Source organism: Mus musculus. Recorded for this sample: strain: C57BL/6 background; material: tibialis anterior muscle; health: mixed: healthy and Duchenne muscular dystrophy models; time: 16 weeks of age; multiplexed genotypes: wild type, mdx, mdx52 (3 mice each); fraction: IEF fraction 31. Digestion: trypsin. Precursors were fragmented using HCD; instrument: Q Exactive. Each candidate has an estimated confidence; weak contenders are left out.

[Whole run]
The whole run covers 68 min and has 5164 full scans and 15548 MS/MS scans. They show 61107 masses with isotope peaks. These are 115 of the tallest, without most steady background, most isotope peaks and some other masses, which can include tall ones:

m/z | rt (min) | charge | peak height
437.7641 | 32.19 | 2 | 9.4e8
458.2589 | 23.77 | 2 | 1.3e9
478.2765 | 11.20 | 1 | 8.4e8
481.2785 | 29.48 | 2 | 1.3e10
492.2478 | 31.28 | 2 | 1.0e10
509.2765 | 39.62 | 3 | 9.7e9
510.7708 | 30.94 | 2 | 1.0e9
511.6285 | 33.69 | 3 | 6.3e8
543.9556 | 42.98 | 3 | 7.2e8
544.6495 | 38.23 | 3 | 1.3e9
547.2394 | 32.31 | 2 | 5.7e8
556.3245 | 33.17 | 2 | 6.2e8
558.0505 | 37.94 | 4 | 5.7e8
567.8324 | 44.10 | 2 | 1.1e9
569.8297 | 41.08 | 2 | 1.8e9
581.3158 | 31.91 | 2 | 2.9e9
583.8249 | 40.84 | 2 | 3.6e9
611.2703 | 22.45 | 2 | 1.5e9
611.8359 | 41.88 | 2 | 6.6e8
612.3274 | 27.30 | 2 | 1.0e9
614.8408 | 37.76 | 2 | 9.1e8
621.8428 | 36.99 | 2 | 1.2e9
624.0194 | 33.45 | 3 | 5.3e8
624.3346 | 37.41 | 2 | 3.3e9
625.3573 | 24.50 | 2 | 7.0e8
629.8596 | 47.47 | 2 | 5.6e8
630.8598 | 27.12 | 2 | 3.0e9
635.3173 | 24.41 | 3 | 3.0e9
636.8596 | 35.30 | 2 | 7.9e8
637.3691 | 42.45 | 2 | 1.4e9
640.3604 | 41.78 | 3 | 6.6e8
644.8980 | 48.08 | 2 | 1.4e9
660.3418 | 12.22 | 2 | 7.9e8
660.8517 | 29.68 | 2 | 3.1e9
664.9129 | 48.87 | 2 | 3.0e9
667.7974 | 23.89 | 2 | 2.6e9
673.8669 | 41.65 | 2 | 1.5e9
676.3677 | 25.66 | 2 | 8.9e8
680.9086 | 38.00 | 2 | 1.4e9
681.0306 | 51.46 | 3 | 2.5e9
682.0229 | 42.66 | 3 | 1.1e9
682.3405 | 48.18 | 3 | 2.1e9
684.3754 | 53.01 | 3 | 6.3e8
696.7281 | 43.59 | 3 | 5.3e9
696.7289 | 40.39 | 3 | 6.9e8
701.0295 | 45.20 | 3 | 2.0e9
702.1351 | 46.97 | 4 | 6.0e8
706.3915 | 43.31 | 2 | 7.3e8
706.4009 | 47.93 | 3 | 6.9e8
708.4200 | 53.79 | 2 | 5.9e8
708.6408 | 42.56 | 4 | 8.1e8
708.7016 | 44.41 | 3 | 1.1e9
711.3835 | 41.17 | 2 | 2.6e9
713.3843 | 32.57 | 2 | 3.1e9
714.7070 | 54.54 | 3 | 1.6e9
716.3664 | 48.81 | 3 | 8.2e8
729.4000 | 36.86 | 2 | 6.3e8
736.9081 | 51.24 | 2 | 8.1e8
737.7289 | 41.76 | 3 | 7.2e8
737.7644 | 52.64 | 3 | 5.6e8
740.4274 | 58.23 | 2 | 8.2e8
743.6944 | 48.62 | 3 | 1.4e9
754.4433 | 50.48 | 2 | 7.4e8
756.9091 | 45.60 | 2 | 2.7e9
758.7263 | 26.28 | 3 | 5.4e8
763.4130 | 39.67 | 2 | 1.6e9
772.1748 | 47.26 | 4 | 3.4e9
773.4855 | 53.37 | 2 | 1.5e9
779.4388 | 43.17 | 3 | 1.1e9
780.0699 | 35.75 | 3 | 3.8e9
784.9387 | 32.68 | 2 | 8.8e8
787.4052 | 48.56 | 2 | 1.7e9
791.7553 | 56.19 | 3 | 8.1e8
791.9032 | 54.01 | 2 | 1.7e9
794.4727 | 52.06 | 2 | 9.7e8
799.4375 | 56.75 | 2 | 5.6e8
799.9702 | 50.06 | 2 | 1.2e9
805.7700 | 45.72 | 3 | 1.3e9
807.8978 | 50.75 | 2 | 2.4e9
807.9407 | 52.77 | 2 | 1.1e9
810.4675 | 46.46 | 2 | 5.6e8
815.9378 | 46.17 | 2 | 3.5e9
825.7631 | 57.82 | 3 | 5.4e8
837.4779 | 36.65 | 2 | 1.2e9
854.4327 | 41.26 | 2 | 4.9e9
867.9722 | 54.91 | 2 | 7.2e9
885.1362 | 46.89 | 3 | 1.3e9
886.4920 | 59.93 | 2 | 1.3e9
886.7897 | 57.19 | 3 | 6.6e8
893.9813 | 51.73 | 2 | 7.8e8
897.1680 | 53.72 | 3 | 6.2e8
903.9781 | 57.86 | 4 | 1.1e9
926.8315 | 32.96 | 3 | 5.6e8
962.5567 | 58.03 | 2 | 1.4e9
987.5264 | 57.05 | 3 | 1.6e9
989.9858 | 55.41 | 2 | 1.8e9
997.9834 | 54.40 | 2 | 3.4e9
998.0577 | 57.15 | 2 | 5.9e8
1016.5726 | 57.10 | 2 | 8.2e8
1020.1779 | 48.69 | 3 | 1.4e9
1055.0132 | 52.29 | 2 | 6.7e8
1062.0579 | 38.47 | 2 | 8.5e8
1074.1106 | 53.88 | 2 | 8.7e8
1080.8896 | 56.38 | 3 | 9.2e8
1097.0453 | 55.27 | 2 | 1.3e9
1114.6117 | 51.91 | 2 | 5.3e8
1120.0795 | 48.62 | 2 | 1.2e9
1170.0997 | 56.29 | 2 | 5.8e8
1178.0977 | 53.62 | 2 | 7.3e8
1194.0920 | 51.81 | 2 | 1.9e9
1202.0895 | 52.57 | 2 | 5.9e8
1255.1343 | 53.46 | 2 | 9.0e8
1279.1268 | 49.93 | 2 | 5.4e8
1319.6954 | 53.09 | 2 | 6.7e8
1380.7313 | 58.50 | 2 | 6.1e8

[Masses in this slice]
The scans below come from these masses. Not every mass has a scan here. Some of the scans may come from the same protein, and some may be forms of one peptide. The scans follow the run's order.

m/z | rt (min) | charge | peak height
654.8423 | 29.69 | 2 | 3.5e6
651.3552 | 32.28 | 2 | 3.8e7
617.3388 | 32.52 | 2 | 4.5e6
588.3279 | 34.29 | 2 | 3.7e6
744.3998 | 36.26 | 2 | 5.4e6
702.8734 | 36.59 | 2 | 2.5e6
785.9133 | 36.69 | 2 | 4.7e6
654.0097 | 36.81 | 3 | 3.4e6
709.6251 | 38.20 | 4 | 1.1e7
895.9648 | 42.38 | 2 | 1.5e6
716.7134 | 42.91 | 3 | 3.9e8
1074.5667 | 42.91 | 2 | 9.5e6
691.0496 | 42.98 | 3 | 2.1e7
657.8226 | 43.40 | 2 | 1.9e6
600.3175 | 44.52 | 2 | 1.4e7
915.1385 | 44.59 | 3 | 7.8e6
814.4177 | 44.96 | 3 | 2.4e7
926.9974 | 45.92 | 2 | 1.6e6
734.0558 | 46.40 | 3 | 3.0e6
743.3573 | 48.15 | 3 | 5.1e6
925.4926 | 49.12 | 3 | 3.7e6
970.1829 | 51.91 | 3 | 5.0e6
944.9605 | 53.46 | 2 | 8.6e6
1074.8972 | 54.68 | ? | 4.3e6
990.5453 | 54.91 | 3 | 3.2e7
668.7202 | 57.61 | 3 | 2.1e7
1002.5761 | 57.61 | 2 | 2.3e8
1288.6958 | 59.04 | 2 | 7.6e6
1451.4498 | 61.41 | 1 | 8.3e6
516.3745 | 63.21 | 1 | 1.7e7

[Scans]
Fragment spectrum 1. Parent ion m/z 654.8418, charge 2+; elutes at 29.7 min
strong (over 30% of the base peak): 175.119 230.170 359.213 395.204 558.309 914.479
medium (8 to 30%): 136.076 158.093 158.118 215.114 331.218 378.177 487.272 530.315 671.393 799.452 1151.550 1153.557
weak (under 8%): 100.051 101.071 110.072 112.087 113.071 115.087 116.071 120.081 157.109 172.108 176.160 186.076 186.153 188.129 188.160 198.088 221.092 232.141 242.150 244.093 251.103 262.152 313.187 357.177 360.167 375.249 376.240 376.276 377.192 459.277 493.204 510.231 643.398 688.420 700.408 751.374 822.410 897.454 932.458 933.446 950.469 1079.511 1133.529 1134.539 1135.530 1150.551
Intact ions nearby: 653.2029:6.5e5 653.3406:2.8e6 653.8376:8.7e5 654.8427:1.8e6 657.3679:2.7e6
Annotated peaks: 175.119 is y1 | 232.141 is y2 | 395.204 is y3 | 510.231 is y4 | 751.374 is y6 | 822.410 is y7 | 950.469 is y8 | 359.213 is b1 | 487.272 is b2 | 558.309 is b3 | 671.393 is b4 | 799.452 is b5 | 914.479 is b6 | 157.109 is y1-H2O | 158.093 is y1-NH3 | 215.114 is y2-NH3 | 377.192 is y3-H2O | 378.177 is y3-NH3 | 493.204 is y4-NH3 | 932.458 is y8-H2O | 933.446 is y8-NH3 | 897.454 is b6-NH3 | 331.218 is a1 | 459.277 is a2 | 530.315 is a3 | 643.398 is a4 | 221.092 is int YG | 242.150 is int LQ | 244.093 is int QD | 313.187 is int QAL | 357.177 is int LQD | 101.071 is immonium Q | 112.087 is immonium R-NH3 | 136.076 is immonium Y | 230.170 is intact tag
Peptide candidates:
- (tmt)-EQALQDYGR: 99%
From: Bridging integrator 3 (Bin3, Q9JI08)

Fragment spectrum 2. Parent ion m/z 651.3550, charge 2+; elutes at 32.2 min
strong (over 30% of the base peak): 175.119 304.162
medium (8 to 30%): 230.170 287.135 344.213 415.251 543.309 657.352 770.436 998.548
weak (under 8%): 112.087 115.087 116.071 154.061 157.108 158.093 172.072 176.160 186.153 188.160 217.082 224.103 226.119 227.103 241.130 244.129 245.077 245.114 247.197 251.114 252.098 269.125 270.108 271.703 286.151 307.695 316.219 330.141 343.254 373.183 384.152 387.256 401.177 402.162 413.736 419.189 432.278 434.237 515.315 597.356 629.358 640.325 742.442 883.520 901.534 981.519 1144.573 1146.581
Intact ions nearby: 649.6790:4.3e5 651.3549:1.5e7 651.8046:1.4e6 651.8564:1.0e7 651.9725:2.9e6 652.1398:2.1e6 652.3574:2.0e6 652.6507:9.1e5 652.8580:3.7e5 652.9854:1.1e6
Annotated peaks: 175.119 is y1 | 304.162 is y2 | 419.189 is y3 | 344.213 is b1 | 415.251 is b2 | 543.309 is b3 | 657.352 is b4 | 770.436 is b5 | 883.520 is b6 | 998.548 is b7 | 157.108 is y1-H2O | 158.093 is y1-NH3 | 286.151 is y2-H2O | 287.135 is y2-NH3 | 401.177 is y3-H2O | 402.162 is y3-NH3 | 640.325 is b4-NH3 | 981.519 is b7-NH3 | 316.219 is a1 | 387.256 is a2 | 515.315 is a3 | 629.358 is a4 | 742.442 is a5 | 217.082 is int N(deam)E-CO | 245.077 is int N(deam)E | 112.087 is immonium R-NH3 | 230.170 is intact tag
Peptide candidates:
- (tmt)-NAQNLLN(deam)ER: 99%
From: Nebulin (Neb, A0A571BF58)

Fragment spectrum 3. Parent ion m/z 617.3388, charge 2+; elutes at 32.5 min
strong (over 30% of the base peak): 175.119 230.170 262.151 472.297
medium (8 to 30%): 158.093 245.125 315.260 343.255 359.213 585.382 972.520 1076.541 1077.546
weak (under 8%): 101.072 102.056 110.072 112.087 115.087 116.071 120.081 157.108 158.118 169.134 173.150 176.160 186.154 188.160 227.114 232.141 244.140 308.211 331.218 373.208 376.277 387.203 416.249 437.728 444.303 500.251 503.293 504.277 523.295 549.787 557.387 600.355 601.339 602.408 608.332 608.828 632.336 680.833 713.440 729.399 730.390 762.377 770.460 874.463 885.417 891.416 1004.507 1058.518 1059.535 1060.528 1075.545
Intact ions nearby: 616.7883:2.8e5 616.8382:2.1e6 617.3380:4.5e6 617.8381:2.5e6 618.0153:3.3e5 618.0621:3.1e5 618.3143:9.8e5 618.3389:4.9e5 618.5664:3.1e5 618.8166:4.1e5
Annotated peaks: 175.119 is y1 | 262.151 is y2 | 762.377 is y7 | 891.416 is y8 | 343.255 is b1 | 472.297 is b2 | 585.382 is b3 | 713.440 is b4 | 770.460 is b5 | 972.520 is b7 | 157.108 is y1-H2O | 158.093 is y1-NH3 | 244.140 is y2-H2O | 245.125 is y2-NH3 | 315.260 is a1 | 444.303 is a2 | 557.387 is a3 | 608.332 is p-H2O(2+) | 608.828 is p-NH3(2+) | 101.072 is immonium Q | 102.056 is immonium E | 112.087 is immonium R-NH3 | 230.170 is intact tag
Peptide candidates:
- (tmt)-LELQGSN(deam)SR: 99%
From: Nucleolin (Ncl, P09405)

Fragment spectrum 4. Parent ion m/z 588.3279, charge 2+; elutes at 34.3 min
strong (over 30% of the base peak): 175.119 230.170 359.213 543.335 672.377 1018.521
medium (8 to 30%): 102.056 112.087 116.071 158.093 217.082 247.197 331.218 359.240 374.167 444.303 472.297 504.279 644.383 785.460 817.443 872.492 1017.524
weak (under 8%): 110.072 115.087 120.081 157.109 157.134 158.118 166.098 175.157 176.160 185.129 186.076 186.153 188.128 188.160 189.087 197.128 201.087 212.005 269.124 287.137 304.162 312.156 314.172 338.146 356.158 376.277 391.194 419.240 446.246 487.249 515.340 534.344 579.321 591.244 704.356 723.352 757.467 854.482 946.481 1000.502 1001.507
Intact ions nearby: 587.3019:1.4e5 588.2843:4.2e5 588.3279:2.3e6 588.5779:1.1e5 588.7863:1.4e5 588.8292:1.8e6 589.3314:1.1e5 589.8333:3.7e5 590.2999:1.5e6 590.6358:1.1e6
Annotated peaks: 175.119 is y1 | 304.162 is y2 | 391.194 is y3 | 504.279 is y4 | 704.356 is y6 | 817.443 is y7 | 359.213 is b1 | 472.297 is b2 | 543.335 is b3 | 672.377 is b4 | 785.460 is b5 | 872.492 is b6 | 157.109 is y1-H2O | 158.093 is y1-NH3 | 287.137 is y2-NH3 | 374.167 is y3-NH3 | 487.249 is y4-NH3 | 854.482 is b6-H2O | 331.218 is a1 | 444.303 is a2 | 515.340 is a3 | 644.383 is a4 | 757.467 is a5 | 579.321 is p-H2O(2+) | 157.134 is int LA-CO | 185.129 is int LA | 189.087 is int SE-CO | 201.087 is int AE | 217.082 is int SE | 314.172 is int LAE | 102.056 is immonium E | 112.087 is immonium R-NH3 | 230.170 is intact tag
Peptide candidates:
- (tmt)-ELAEISER: 99%
From: Solute carrier family 4 (anion exchanger), member 1, adaptor protein (Slc4a1ap, E9PX68)

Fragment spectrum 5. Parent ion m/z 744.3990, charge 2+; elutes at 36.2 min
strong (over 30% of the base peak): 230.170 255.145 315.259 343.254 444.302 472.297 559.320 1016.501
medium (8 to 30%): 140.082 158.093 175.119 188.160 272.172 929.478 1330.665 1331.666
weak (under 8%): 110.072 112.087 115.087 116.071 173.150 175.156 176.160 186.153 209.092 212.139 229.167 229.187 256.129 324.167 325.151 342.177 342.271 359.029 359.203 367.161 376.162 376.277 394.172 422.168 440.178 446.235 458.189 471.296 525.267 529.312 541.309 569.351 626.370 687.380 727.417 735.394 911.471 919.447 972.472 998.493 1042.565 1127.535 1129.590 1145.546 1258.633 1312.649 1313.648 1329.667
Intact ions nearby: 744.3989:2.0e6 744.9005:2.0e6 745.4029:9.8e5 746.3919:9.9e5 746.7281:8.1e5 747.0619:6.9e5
Annotated peaks: 175.119 is y1 | 272.172 is y2 | 359.203 is y3 | 446.235 is y4 | 559.320 is y5 | 919.447 is y9 | 1016.501 is y10 | 1145.546 is y11 | 343.254 is b1 | 472.297 is b2 | 569.351 is b3 | 626.370 is b4 | 727.417 is b5 | 929.478 is b7 | 1042.565 is b8 | 1129.590 is b9 | 158.093 is y1-NH3 | 255.145 is y2-NH3 | 342.177 is y3-NH3 | 541.309 is y5-H2O | 998.493 is y10-H2O | 1127.535 is y11-H2O | 911.471 is b7-H2O | 315.259 is a1 | 444.302 is a2 | 735.394 is p-H2O(2+) | 256.129 is int PGT | 458.189 is int PGTSD | 112.087 is immonium R-NH3 | 230.170 is intact tag
Peptide candidates:
- (tmt)-LEPGTSDLSSPR: 99%
From: Protein phosphatase 1 regulatory subunit 3A (Ppp1r3a, Q99MR9)

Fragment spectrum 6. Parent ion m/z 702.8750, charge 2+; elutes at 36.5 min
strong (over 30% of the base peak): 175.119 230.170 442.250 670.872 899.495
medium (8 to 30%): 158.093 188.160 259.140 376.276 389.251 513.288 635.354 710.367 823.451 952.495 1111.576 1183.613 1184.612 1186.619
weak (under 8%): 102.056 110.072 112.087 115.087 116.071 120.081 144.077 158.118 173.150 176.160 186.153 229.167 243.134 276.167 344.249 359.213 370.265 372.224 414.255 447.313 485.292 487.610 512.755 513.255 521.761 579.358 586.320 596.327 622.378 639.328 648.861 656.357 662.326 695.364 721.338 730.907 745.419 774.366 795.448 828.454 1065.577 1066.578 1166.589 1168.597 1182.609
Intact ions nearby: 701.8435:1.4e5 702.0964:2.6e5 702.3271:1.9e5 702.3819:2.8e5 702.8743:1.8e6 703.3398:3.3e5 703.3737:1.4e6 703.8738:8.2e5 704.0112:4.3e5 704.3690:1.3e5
Annotated peaks: 175.119 is y1 | 276.167 is y2 | 389.251 is y3 | 745.419 is y6 | 442.250 is b2 | 513.288 is b3 | 774.366 is b5 | 158.093 is y1-NH3 | 259.140 is y2-NH3 | 372.224 is y3-NH3 | 828.454 is y7-CH4SO | 899.495 is y8-CH4SO | 596.327 is b4-CH4SO | 710.367 is b5-CH4SO | 823.451 is b6-CH4SO | 952.495 is b7-CH4SO | 1065.577 is b8-CH4SO | 1111.576 is b8-H2O | 414.255 is a2 | 485.292 is a3 | 670.872 is p-CH4SO(2+) | 102.056 is immonium E | 112.087 is immonium R-NH3 | 230.170 is intact tag | 1066.578 is b8-CH4SO iso1
Peptide candidates:
- (tmt)-PDAM(ox)NIELTR: 99%
From: Nebulin (Neb, A0A571BF58)

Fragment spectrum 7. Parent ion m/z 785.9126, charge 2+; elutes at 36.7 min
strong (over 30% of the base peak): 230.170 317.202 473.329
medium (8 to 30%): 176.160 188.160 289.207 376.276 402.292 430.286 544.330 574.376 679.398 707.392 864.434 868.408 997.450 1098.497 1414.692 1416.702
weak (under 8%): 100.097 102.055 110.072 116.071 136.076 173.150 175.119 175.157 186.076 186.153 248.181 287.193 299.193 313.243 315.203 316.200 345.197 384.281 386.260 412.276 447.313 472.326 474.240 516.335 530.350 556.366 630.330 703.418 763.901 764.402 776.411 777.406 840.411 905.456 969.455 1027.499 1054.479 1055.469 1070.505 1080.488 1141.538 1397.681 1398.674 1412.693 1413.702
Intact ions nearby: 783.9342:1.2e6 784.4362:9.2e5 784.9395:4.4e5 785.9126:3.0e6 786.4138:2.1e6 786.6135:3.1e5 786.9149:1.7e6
Annotated peaks: -
Peptide candidates: unknown

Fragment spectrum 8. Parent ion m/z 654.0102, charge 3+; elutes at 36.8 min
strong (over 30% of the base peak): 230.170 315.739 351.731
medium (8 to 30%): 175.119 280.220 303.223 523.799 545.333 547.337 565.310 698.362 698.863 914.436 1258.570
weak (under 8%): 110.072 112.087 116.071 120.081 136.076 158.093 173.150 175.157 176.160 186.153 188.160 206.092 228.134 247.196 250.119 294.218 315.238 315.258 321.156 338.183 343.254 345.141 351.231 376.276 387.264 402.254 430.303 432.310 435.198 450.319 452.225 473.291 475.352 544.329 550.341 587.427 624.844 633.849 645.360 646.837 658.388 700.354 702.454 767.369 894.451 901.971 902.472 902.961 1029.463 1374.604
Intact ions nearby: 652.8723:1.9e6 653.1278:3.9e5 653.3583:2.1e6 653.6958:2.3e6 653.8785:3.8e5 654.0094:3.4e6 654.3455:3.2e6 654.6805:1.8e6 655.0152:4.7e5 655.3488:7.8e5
Annotated peaks: 175.119 is y1 | 338.183 is y2 | 452.225 is y3 | 565.310 is y4 | 767.369 is y6 | 914.436 is y7 | 1029.463 is y8 | 1258.570 is y10 | 587.427 is b1 | 294.218 is b1(2+) | 702.454 is b2 | 351.731 is b2(2+) | 402.254 is b3(2+) | 523.799 is b5(2+) | 698.362 is b8(2+) | 158.093 is y1-NH3 | 321.156 is y2-NH3 | 435.198 is y3-NH3 | 228.134 is int IN | 345.141 is int N(deam)TQ | 112.087 is immonium R-NH3 | 120.081 is immonium F | 136.076 is immonium Y | 230.170 is intact tag | 698.863 is b8(2+) iso1
Peptide candidates:
- (tmt)-K(tmt)N(deam)TQDFSDINYR: 99%
From: Nebulin (Neb, A0A571BF58)

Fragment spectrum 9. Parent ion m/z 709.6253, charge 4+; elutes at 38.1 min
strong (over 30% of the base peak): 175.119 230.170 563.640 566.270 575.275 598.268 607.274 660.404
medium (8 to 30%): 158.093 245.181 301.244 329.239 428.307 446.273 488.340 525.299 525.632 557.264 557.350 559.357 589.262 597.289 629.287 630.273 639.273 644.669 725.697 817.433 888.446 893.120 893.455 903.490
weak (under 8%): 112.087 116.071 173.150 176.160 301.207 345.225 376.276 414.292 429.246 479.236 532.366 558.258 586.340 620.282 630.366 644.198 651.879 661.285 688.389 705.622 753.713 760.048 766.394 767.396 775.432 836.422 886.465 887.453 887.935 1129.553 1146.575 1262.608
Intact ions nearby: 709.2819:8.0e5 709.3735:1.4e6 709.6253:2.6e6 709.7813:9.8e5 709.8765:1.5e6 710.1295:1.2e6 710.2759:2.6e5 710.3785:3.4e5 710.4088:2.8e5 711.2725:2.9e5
Annotated peaks: 175.119 is y1 | 345.225 is y3 | 446.273 is y4 | 559.357 is y5 | 660.404 is y6 | 775.432 is y7 | 903.490 is y8 | 1146.575 is y10 | 760.048 is y17(3+) | 329.239 is b1 | 428.307 is b2 | 557.350 is b3 | 688.389 is b4 | 817.433 is b5 | 651.879 is b7(2+) | 525.299 is b9(3+) | 563.640 is b10(3+) | 644.669 is b12(3+) | 725.697 is b14(3+) | 887.453 is b19(3+) | 158.093 is y1-NH3 | 429.246 is y4-NH3 | 886.465 is y8-NH3 | 1129.553 is y10-NH3 | 301.244 is a1 | 112.087 is immonium R-NH3 | 230.170 is intact tag | 525.632 is b9(3+) iso1
Peptide candidates:
- (tmt)-VVEMEQK(tmt)RN(deam)DQDQDTITGLR isolated at M+1: 80%
From: Nebulin (Neb, A0A571BF58), if the peptide is right

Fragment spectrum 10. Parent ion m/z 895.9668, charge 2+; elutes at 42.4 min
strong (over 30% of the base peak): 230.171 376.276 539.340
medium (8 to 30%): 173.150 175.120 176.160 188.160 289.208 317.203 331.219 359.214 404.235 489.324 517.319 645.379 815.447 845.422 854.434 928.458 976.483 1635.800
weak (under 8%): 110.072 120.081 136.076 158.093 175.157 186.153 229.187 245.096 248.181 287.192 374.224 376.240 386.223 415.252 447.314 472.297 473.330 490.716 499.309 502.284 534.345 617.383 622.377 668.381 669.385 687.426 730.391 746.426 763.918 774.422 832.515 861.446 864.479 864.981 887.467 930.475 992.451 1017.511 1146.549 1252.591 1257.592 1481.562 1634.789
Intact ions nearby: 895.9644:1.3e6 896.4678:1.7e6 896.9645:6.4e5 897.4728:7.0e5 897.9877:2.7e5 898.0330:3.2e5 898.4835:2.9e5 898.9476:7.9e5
Annotated peaks: 376.276 is y1 | 539.340 is y2 | 668.381 is y3 | 815.447 is y4 | 930.475 is y5 | 1017.511 is y6 | 1146.549 is y7 | 317.203 is b1 | 404.235 is b2 | 517.319 is b3 | 645.379 is b4 | 774.422 is b5 | 861.446 is b6 | 976.483 is b7 | 1252.591 is b9 | 1257.592 is y8-NH3 | 386.223 is b2-H2O | 499.309 is b3-H2O | 289.208 is a1 | 376.240 is a2 | 489.324 is a3 | 617.383 is a4 | 746.426 is a5 | 120.081 is immonium F | 136.076 is immonium Y | 230.171 is intact tag
Peptide candidates:
- (tmt)-SSLQQ(deam)SDFEYK(tmt): 99%
From: Nebulin (Neb, A0A571BF58)

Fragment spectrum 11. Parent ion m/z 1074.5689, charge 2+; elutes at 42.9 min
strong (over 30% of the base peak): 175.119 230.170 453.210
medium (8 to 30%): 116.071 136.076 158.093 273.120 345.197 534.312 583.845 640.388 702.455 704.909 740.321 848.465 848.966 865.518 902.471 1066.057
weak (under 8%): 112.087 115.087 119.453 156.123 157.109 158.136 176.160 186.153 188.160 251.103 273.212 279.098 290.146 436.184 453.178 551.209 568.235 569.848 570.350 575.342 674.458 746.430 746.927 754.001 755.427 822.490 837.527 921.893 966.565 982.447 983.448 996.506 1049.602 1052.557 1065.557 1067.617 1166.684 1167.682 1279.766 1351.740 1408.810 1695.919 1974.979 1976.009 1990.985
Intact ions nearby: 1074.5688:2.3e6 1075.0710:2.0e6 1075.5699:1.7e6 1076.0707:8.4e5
Annotated peaks: 175.119 is y1 | 290.146 is y2 | 453.210 is y3 | 568.235 is y4 | 740.321 is y6 | 982.447 is y8 | 902.471 is y13(2+) | 345.197 is b1 | 702.455 is b2 | 865.518 is b3 | 966.565 is b4 | 1067.617 is b5 | 1166.684 is b6 | 1279.766 is b7 | 640.388 is b7(2+) | 1408.810 is b8 | 704.909 is b8(2+) | 755.427 is b9(2+) | 1695.919 is b11 | 848.465 is b11(2+) | 157.109 is y1-H2O | 158.093 is y1-NH3 | 273.120 is y2-NH3 | 436.184 is y3-NH3 | 551.209 is y4-NH3 | 1049.602 is b5-H2O | 746.430 is b9-H2O(2+) | 674.458 is a2 | 837.527 is a3 | 1065.557 is p-H2O(2+) | 1066.057 is p-NH3(2+) | 251.103 is int DY-CO | 279.098 is int DY | 112.087 is immonium R-NH3 | 136.076 is immonium Y | 230.170 is intact tag | 746.927 is b9-H2O(2+) iso1 | 848.966 is b11(2+) iso1 | 983.448 is y8 iso1
Peptide candidates:
- (tmt)-DK(tmt)YTTVLETADYDR: 99%
From: Nebulin (Neb, A0A571BF58)

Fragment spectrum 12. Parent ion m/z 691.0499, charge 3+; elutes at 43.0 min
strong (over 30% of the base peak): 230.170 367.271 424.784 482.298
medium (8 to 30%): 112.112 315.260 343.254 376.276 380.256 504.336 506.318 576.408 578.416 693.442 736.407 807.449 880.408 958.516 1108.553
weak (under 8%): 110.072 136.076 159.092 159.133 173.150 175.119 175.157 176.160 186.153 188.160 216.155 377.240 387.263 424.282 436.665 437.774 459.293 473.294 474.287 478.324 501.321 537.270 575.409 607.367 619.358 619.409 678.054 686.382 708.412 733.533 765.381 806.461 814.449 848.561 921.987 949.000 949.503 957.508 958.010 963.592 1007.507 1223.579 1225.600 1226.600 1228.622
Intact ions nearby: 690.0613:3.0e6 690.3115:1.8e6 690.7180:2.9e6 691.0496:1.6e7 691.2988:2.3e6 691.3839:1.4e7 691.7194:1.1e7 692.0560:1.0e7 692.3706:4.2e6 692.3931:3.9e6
Annotated peaks: 376.276 is y1 | 733.533 is y2 | 367.271 is y2(2+) | 848.561 is y3 | 424.784 is y3(2+) | 963.592 is y4 | 482.298 is y4(2+) | 343.254 is b1 | 506.318 is b2 | 607.367 is b3 | 736.407 is b4 | 807.449 is b5 | 1108.553 is b7 | 1223.579 is b8 | 473.294 is y4-H2O(2+) | 315.260 is a1 | 478.324 is a2 | 708.412 is a4 | 136.076 is immonium Y | 159.092 is immonium W | 230.170 is intact tag
Peptide candidates:
- (tmt)-LYTEAWDN(deam)DK(tmt)K(tmt): 99%
From: Nebulin (Neb, A0A571BF58)

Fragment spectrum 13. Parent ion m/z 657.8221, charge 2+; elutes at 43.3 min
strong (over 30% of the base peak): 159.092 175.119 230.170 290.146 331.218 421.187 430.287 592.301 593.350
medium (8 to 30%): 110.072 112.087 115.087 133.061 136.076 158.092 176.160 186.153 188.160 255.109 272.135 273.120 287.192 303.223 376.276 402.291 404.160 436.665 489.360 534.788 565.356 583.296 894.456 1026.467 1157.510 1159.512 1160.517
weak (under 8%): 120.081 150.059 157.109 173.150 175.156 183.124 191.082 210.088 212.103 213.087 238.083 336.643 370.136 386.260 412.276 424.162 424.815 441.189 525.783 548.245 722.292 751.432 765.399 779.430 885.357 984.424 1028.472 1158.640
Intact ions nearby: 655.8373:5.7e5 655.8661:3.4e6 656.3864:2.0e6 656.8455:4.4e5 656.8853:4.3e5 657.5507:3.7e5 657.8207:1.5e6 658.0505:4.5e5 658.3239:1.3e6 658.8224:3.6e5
Annotated peaks: 150.059 is y1 | 421.187 is y3 | 722.292 is y5 | 885.357 is y6 | 984.424 is y7 | 331.218 is b1 | 430.287 is b2 | 593.350 is b3 | 779.430 is b4 | 894.456 is b5 | 525.783 is b6(2+) | 583.296 is b7(2+) | 404.160 is y3-NH3 | 412.276 is b2-H2O | 303.223 is a1 | 402.291 is a2 | 565.356 is a3 | 751.432 is a4 | 112.087 is immonium R-NH3 | 136.076 is immonium Y | 159.092 is immonium W | 230.170 is intact tag
Peptide candidates:
- (tmt)-TVYWDRDM: 99%
From: Beta-2-microglobulin (B2m, P01887)

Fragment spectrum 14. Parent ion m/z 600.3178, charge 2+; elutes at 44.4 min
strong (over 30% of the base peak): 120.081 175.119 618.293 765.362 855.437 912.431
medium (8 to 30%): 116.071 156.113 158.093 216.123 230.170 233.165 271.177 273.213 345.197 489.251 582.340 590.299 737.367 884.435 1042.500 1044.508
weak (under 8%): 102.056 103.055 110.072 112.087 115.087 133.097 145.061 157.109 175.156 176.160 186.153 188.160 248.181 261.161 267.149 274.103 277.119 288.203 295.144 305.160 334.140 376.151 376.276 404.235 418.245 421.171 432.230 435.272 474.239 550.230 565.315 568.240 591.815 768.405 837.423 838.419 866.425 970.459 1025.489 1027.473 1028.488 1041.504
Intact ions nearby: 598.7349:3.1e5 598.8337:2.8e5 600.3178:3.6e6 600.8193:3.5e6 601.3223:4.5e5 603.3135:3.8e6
Annotated peaks: 175.119 is y1 | 288.203 is y2 | 435.272 is y3 | 582.340 is y4 | 768.405 is y6 | 855.437 is y7 | 345.197 is b1 | 432.230 is b2 | 489.251 is b3 | 618.293 is b4 | 765.362 is b5 | 912.431 is b6 | 157.109 is y1-H2O | 158.093 is y1-NH3 | 271.177 is y2-NH3 | 418.245 is y3-NH3 | 565.315 is y4-NH3 | 837.423 is y7-H2O | 404.235 is a2 | 590.299 is a4 | 737.367 is a5 | 884.435 is a6 | 145.061 is int SG | 233.165 is int FI-CO | 261.161 is int FI | 267.149 is int FF-CO | 274.103 is int SGE | 277.119 is int EF | 295.144 is int FF | 334.140 is int GEF | 421.171 is int SGEF | 102.056 is immonium E | 112.087 is immonium R-NH3 | 120.081 is immonium F | 230.170 is intact tag
Peptide candidates:
- (tmt)-DSGEFFIR: 99%
From: Collagen alpha-1(XV) chain (Col15a1, O35206)

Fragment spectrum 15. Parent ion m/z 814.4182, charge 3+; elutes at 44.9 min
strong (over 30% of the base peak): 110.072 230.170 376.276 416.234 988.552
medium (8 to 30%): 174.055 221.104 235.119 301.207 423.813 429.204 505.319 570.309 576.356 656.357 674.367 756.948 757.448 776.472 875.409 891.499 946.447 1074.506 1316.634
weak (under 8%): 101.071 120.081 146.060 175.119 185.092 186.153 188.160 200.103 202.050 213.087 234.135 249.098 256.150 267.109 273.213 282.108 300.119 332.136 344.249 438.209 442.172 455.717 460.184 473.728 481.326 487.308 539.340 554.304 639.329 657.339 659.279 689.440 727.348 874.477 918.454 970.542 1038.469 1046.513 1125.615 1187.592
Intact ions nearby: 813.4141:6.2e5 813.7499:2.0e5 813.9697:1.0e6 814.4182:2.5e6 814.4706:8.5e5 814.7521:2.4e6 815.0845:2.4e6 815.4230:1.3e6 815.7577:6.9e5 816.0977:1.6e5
Annotated peaks: 376.276 is y1 | 505.319 is y2 | 576.356 is y3 | 689.440 is y4 | 776.472 is y5 | 891.499 is y6 | 988.552 is y7 | 1125.615 is y8 | 301.207 is b1 | 416.234 is b2 | 570.309 is b4 | 657.339 is b5 | 875.409 is b6 | 946.447 is b7 | 1074.506 is b8 | 1187.592 is b9 | 1316.634 is b10 | 727.348 is b11(2+) | 487.308 is y2-H2O | 874.477 is y6-NH3 | 970.542 is y7-H2O | 554.304 is y8-H2O(2+) | 639.329 is b5-H2O | 273.213 is a1 | 918.454 is a7 | 1046.513 is a8 | 185.092 is int DP-CO | 200.103 is int AQ | 213.087 is int DP | 235.119 is int HP | 249.098 is int EH-H2O | 267.109 is int EH | 282.108 is int PDS-H2O | 300.119 is int PDS | 460.184 is int PGSW(diox) | 659.279 is int PGSW(diox)AQ | 101.071 is immonium Q | 110.072 is immonium H | 230.170 is intact tag
Peptide candidates:
- (tmt)-ADPGSW(diox)AQLEHPDSLAEK(tmt): 90%
From: Integrin beta-1-binding protein 2 (Itgb1bp2, Q9R000)

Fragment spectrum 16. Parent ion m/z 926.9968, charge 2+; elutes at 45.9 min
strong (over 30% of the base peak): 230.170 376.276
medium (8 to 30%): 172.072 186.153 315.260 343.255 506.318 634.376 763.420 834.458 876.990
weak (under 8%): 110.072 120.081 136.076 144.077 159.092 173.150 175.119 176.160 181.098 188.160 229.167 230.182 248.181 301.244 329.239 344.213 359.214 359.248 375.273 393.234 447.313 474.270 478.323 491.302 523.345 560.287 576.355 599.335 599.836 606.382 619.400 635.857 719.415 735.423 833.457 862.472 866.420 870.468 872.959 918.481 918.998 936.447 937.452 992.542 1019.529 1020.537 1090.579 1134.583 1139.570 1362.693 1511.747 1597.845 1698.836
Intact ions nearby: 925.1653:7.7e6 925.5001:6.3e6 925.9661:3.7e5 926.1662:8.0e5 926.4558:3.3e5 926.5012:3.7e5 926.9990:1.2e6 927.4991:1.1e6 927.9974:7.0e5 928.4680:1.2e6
Annotated peaks: 376.276 is y1 | 491.302 is y2 | 719.415 is y3 | 833.457 is y4 | 1019.529 is y5 | 1090.579 is y6 | 343.255 is b1 | 506.318 is b2 | 634.376 is b3 | 763.420 is b4 | 834.458 is b5 | 1020.537 is b6 | 1134.583 is b7 | 1362.693 is b8 | 359.248 is y1-NH3 | 315.260 is a1 | 478.323 is a2 | 606.382 is a3 | 735.423 is a4 | 992.542 is a6 | 918.481 is p-NH3(2+) | 136.076 is immonium Y | 159.092 is immonium W | 230.170 is intact tag
Peptide candidates:
- (tmt)-LYQEAWNK(succ)DK(tmt): 90%
From: Nebulin (Neb, A0A571BF58)

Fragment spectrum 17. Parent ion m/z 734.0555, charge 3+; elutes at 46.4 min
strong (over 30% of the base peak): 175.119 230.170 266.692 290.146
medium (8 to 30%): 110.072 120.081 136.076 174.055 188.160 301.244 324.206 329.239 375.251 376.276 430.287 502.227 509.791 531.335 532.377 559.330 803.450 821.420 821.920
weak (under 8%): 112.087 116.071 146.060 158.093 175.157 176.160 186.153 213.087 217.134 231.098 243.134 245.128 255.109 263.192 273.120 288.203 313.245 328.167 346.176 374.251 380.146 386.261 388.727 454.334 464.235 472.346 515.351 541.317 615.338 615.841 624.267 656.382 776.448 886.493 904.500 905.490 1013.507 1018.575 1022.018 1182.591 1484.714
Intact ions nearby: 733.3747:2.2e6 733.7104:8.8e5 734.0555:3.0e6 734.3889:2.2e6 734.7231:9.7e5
Annotated peaks: 175.119 is y1 | 532.377 is y2 | 266.692 is y2(2+) | 324.206 is y3(2+) | 776.448 is y4 | 388.727 is y4(2+) | 905.490 is y5 | 1018.575 is y6 | 509.791 is y6(2+) | 821.420 is y11(2+) | 329.239 is b1 | 430.287 is b2 | 559.330 is b3 | 656.382 is b4 | 803.450 is b5 | 904.500 is b6 | 1182.591 is b8 | 158.093 is y1-NH3 | 515.351 is y2-NH3 | 541.317 is b3-H2O | 886.493 is b6-H2O | 301.244 is a1 | 531.335 is a3 | 213.087 is int TE-H2O | 217.134 is int PF-CO | 231.098 is int TE | 243.134 is int LE | 245.128 is int PF | 328.167 is int PFT-H2O | 346.176 is int PFT | 380.146 is int TYD | 624.267 is int PFTYD | 112.087 is immonium R-NH3 | 120.081 is immonium F | 136.076 is immonium Y | 230.170 is intact tag | 821.920 is y11(2+) iso1
Peptide candidates:
- (tmt)-VTEPFTYDLEEDK(tmt)R: 99%
From: AI607873 protein (Ifi207, B2RWU7)

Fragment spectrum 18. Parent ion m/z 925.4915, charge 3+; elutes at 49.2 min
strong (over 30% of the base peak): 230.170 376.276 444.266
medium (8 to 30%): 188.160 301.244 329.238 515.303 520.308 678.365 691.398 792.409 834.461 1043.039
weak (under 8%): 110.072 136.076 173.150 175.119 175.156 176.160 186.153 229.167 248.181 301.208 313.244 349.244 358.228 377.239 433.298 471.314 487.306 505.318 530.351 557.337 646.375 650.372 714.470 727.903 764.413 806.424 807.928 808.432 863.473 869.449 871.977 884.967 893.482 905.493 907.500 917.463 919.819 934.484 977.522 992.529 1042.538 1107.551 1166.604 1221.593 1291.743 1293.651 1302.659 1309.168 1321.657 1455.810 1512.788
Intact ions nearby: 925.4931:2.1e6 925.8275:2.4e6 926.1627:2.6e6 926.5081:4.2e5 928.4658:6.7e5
Annotated peaks: 376.276 is y1 | 505.318 is y2 | 691.398 is y3 | 806.424 is y4 | 934.484 is y5 | 1291.743 is y6 | 646.375 is y6(2+) | 727.903 is y7(2+) | 834.461 is y9(2+) | 329.238 is b1 | 444.266 is b2 | 515.303 is b3 | 678.365 is b4 | 792.409 is b5 | 905.493 is b6 | 992.529 is b7 | 1107.551 is b8 | 1221.593 is b9 | 1042.538 is b14(2+) | 917.463 is y5-NH3 | 1302.659 is b10-H2O | 301.244 is a1 | 487.306 is a3 | 650.372 is a4 | 764.413 is a5 | 919.819 is p-NH3(3+) | 136.076 is immonium Y | 230.170 is intact tag | 1043.039 is b14(2+) iso1
Peptide candidates:
- (tmt)-VN(deam)AYNLSDNVYK(tmt)QDWEK(tmt): 99%
From: Nebulin (Neb, A0A571BF58)

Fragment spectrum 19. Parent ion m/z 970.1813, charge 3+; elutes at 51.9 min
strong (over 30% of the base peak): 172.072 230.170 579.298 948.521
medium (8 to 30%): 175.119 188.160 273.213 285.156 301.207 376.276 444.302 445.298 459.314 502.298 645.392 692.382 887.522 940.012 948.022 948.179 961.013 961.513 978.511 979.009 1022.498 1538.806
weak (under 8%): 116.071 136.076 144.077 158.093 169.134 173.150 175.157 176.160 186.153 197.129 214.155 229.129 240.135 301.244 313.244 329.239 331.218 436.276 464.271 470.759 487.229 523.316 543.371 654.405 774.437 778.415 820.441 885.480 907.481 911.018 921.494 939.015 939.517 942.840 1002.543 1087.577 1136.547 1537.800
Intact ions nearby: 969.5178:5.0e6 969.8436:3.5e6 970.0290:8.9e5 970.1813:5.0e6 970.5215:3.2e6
Annotated peaks: 376.276 is y1 | 523.316 is y2 | 301.207 is b1 | 464.271 is b2 | 579.298 is b3 | 692.382 is b4 | 820.441 is b5 | 907.481 is b6 | 1022.498 is b7 | 1136.547 is b8 | 885.480 is b11(2+) | 978.511 is b13(2+) | 459.314 is y2-CH4SO | 645.392 is y3-CH4SO | 774.437 is y4-CH4SO | 887.522 is y5-CH4SO | 1002.543 is y6-CH4SO | 273.213 is a1 | 436.276 is a2 | 948.179 is p-CH4SO(3+) | 136.076 is immonium Y | 230.170 is intact tag | 948.521 is p-CH4SO(3+) iso1 | 979.009 is b13(2+) iso1
Peptide candidates:
- (tmt)-AYDLQSDNLYK(tmt)ADLEWM(ox)K(tmt) isolated at M+2: 98%
From: Nebulin (Neb, A0A571BF58)

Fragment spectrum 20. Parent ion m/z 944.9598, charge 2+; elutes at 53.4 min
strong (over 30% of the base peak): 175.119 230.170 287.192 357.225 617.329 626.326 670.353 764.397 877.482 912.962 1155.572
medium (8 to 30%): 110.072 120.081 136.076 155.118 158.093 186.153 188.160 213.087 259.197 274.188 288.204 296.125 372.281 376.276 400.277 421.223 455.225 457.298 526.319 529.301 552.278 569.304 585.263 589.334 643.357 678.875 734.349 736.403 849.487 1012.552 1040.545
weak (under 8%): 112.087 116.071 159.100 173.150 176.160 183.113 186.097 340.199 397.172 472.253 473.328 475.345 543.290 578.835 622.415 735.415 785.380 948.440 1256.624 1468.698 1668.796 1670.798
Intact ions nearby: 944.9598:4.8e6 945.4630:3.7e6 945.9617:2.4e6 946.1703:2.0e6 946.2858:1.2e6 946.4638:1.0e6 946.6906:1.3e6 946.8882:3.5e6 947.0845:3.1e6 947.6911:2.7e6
Annotated peaks: 175.119 is y1 | 274.188 is y2 | 421.223 is y3 | 734.349 is y6 | 287.192 is b1 | 400.277 is b2 | 457.298 is b3 | 617.329 is b4 | 764.397 is b5 | 877.482 is b6 | 1040.545 is b7 | 1155.572 is b8 | 1256.624 is b9 | 1468.698 is b11 | 158.093 is y1-NH3 | 357.225 is y3-CH4SO | 472.253 is y4-CH4SO | 569.304 is y5-CH4SO | 670.353 is y6-CH4SO | 785.380 is y7-CH4SO | 948.440 is y8-CH4SO | 259.197 is a1 | 372.281 is a2 | 589.334 is a4 | 736.403 is a5 | 849.487 is a6 | 1012.552 is a7 | 912.962 is p-CH4SO(2+) | 112.087 is immonium R-NH3 | 120.081 is immonium F | 136.076 is immonium Y | 230.170 is intact tag
Peptide candidates:
- (tmt)-GLGC(cam)FLYDTPDM(ox)VR: 99%
From: Nebulin (Neb, A0A571BF58)

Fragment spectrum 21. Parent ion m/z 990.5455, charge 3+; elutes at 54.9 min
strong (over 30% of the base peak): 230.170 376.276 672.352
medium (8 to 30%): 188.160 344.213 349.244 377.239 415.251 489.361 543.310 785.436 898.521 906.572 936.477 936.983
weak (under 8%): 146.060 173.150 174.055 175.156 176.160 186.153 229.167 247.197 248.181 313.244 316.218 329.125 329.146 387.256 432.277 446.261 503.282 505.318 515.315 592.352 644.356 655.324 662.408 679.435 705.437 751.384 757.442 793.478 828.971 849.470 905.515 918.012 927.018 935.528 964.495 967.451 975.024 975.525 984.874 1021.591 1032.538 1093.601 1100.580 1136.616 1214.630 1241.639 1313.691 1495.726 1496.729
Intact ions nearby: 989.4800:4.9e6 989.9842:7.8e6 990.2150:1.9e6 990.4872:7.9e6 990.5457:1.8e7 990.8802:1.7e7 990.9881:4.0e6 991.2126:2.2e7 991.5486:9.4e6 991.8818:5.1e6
Annotated peaks: 376.276 is y1 | 489.361 is y2 | 679.435 is y3 | 793.478 is y4 | 1021.591 is y6 | 1136.616 is y7 | 828.971 is y9(2+) | 935.528 is y11(2+) | 344.213 is b1 | 415.251 is b2 | 543.310 is b3 | 672.352 is b4 | 785.436 is b5 | 898.521 is b6 | 1100.580 is b8 | 1214.630 is b9 | 1313.691 is b10 | 975.024 is b13(2+) | 1032.538 is b14(2+) | 662.408 is y3-NH3 | 927.018 is y11-NH3(2+) | 655.324 is b4-NH3 | 316.218 is a1 | 387.256 is a2 | 515.315 is a3 | 644.356 is a4 | 757.442 is a5 | 984.874 is p-NH3(3+) | 329.146 is int AQE | 751.384 is int YK(tmt)DD | 230.170 is intact tag | 975.525 is b13(2+) iso1
Peptide candidates:
- (tmt)-NAQEILSDNVYK(tmt)DDLNW(kyn)LK(tmt): 90%
From: Nebulin (Neb, A0A571BF58)

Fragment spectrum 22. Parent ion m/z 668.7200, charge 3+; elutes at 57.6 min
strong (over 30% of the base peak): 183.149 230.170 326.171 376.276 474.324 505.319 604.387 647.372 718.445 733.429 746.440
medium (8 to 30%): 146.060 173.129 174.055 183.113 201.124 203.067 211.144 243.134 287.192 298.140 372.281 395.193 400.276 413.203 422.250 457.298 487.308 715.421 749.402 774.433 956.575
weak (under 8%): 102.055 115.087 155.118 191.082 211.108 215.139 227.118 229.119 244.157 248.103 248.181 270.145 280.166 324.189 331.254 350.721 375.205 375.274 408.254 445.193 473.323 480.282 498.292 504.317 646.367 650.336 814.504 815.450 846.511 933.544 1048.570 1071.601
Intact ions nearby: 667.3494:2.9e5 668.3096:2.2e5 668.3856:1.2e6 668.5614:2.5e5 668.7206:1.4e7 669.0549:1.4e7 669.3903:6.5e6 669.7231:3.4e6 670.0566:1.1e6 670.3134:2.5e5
Annotated peaks: 376.276 is y1 | 505.319 is y2 | 604.387 is y3 | 733.429 is y4 | 846.511 is y5 | 933.544 is y6 | 1048.570 is y7 | 774.433 is y11(2+) | 287.192 is b1 | 400.276 is b2 | 457.298 is b3 | 647.372 is b4 | 746.440 is b5 | 956.575 is b7 | 1071.601 is b8 | 487.308 is y2-H2O | 244.157 is y2-H2O(2+) | 715.421 is y4-H2O | 372.281 is a2 | 718.445 is a5 | 173.129 is int SL-CO | 183.113 is int SL-H2O | 183.149 is int PI-CO | 201.124 is int SL | 203.067 is int DS | 211.144 is int PI | 215.139 is int LE-CO | 229.119 is int ID | 243.134 is int LE | 248.103 is int GW(kyn) | 326.171 is int PID | 413.203 is int PIDS | 445.193 is int DSLE | 102.055 is immonium E | 230.170 is intact tag
Peptide candidates:
- (tmt)-GIGW(kyn)VPIDSLEVEK(tmt): 90%
From: Nebulin (Neb, A0A571BF58)

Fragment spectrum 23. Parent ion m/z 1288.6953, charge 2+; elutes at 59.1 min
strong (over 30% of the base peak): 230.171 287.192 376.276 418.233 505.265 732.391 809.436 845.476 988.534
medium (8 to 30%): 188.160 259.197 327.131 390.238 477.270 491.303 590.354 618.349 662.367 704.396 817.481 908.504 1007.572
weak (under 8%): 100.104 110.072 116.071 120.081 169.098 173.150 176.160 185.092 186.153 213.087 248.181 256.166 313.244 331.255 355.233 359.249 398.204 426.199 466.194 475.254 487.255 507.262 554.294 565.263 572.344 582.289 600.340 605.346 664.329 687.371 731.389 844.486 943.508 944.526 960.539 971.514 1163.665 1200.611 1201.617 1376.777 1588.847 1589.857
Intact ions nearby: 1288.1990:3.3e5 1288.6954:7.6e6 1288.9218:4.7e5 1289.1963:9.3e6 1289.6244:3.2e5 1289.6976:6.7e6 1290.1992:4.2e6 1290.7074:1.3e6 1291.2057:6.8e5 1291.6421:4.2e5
Annotated peaks: 376.276 is y1 | 491.303 is y2 | 605.346 is y3 | 662.367 is y4 | 809.436 is y5 | 908.504 is y6 | 1007.572 is y7 | 1163.665 is y9 | 1376.777 is y11 | 1588.847 is y13 | 287.192 is b1 | 418.233 is b2 | 505.265 is b3 | 618.349 is b4 | 732.391 is b5 | 845.476 is b6 | 988.534 is b7 | 1200.611 is b9 | 359.249 is y1-NH3 | 487.255 is b3-H2O | 600.340 is b4-H2O | 971.514 is b7-NH3 | 259.197 is a1 | 390.238 is a2 | 477.270 is a3 | 590.354 is a4 | 704.396 is a5 | 817.481 is a6 | 960.539 is a7 | 185.092 is int PD-CO | 213.087 is int PD | 256.166 is int VGV | 327.131 is int PDN | 355.233 is int VGVV | 426.199 is int PDNV | 582.289 is int PDNVGV | 120.081 is immonium F | 230.171 is intact tag | 1201.617 is b9 iso1 | 1589.857 is y13 iso1
Peptide candidates:
- (tmt)-GMSLNLE(me)PDNVGVVVFGNDK(tmt): 90%
From: ATP synthase F(1) complex subunit alpha, mitochondrial (Atp5f1a, Q03265)

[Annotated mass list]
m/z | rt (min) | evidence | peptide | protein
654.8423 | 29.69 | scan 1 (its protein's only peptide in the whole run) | (tmt)-EQALQDYGR | Bin3 (rests on one peptide)
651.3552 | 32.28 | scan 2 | (tmt)-NAQNLLN(deam)ER | Neb
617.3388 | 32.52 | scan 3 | (tmt)-LELQGSN(deam)SR | Ncl
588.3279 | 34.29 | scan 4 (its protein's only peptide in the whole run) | (tmt)-ELAEISER | Slc4a1ap (rests on one peptide)
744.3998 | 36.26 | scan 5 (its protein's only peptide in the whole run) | (tmt)-LEPGTSDLSSPR | Ppp1r3a (rests on one peptide)
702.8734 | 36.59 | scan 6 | (tmt)-PDAM(ox)NIELTR | Neb
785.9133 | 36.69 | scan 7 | unknown | -
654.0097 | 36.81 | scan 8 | (tmt)-K(tmt)N(deam)TQDFSDINYR | Neb
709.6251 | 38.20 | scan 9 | (tmt)-VVEMEQK(tmt)RN(deam)DQDQDTITGLR isolated at M+1 (uncertain) | Neb, if the peptide is right
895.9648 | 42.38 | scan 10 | (tmt)-SSLQQ(deam)SDFEYK(tmt) | Neb
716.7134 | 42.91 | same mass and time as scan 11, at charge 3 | (tmt)-DK(tmt)YTTVLETADYDR | Neb
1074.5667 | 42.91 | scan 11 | (tmt)-DK(tmt)YTTVLETADYDR | Neb
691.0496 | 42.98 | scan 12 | (tmt)-LYTEAWDN(deam)DK(tmt)K(tmt) | Neb
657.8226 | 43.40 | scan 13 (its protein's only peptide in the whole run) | (tmt)-TVYWDRDM | B2m (rests on one peptide)
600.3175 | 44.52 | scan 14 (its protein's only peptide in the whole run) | (tmt)-DSGEFFIR | Col15a1 (rests on one peptide)
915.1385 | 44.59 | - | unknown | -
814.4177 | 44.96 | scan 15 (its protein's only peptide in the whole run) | (tmt)-ADPGSW(diox)AQLEHPDSLAEK(tmt) | Itgb1bp2 (rests on one peptide)
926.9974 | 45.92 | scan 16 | (tmt)-LYQEAWNK(succ)DK(tmt) | Neb
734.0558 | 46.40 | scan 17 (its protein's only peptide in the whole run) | (tmt)-VTEPFTYDLEEDK(tmt)R | Ifi207 (rests on one peptide)
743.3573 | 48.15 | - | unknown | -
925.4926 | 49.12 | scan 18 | (tmt)-VN(deam)AYNLSDNVYK(tmt)QDWEK(tmt) | Neb
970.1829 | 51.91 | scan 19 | (tmt)-AYDLQSDNLYK(tmt)ADLEWM(ox)K(tmt) isolated at M+2 | Neb
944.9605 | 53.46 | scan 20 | (tmt)-GLGC(cam)FLYDTPDM(ox)VR | Neb
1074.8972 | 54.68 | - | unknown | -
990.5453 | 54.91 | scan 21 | (tmt)-NAQEILSDNVYK(tmt)DDLNW(kyn)LK(tmt) | Neb
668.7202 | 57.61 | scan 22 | (tmt)-GIGW(kyn)VPIDSLEVEK(tmt) | Neb
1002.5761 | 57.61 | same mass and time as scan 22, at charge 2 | (tmt)-GIGW(kyn)VPIDSLEVEK(tmt) | Neb
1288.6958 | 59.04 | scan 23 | (tmt)-GMSLNLE(me)PDNVGVVVFGNDK(tmt) | Atp5f1a
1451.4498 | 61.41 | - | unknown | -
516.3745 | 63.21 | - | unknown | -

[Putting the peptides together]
- Scans 2, 6, 8, 10, 11, 12, 16, 18, 19, 20, 21 and 22: 12 peptides of Nebulin (Neb, A0A571BF58). These scans cover residues 546-562, 1685-1698, 2143-2152, 3613-3630, 3689-3699, 4175-4184, 4376-4384, 5313-5331, 5402-5415, 5824-5837, 6332-6342 and 7315-7326 of its 7523 residues. Scan 9 may belong here too.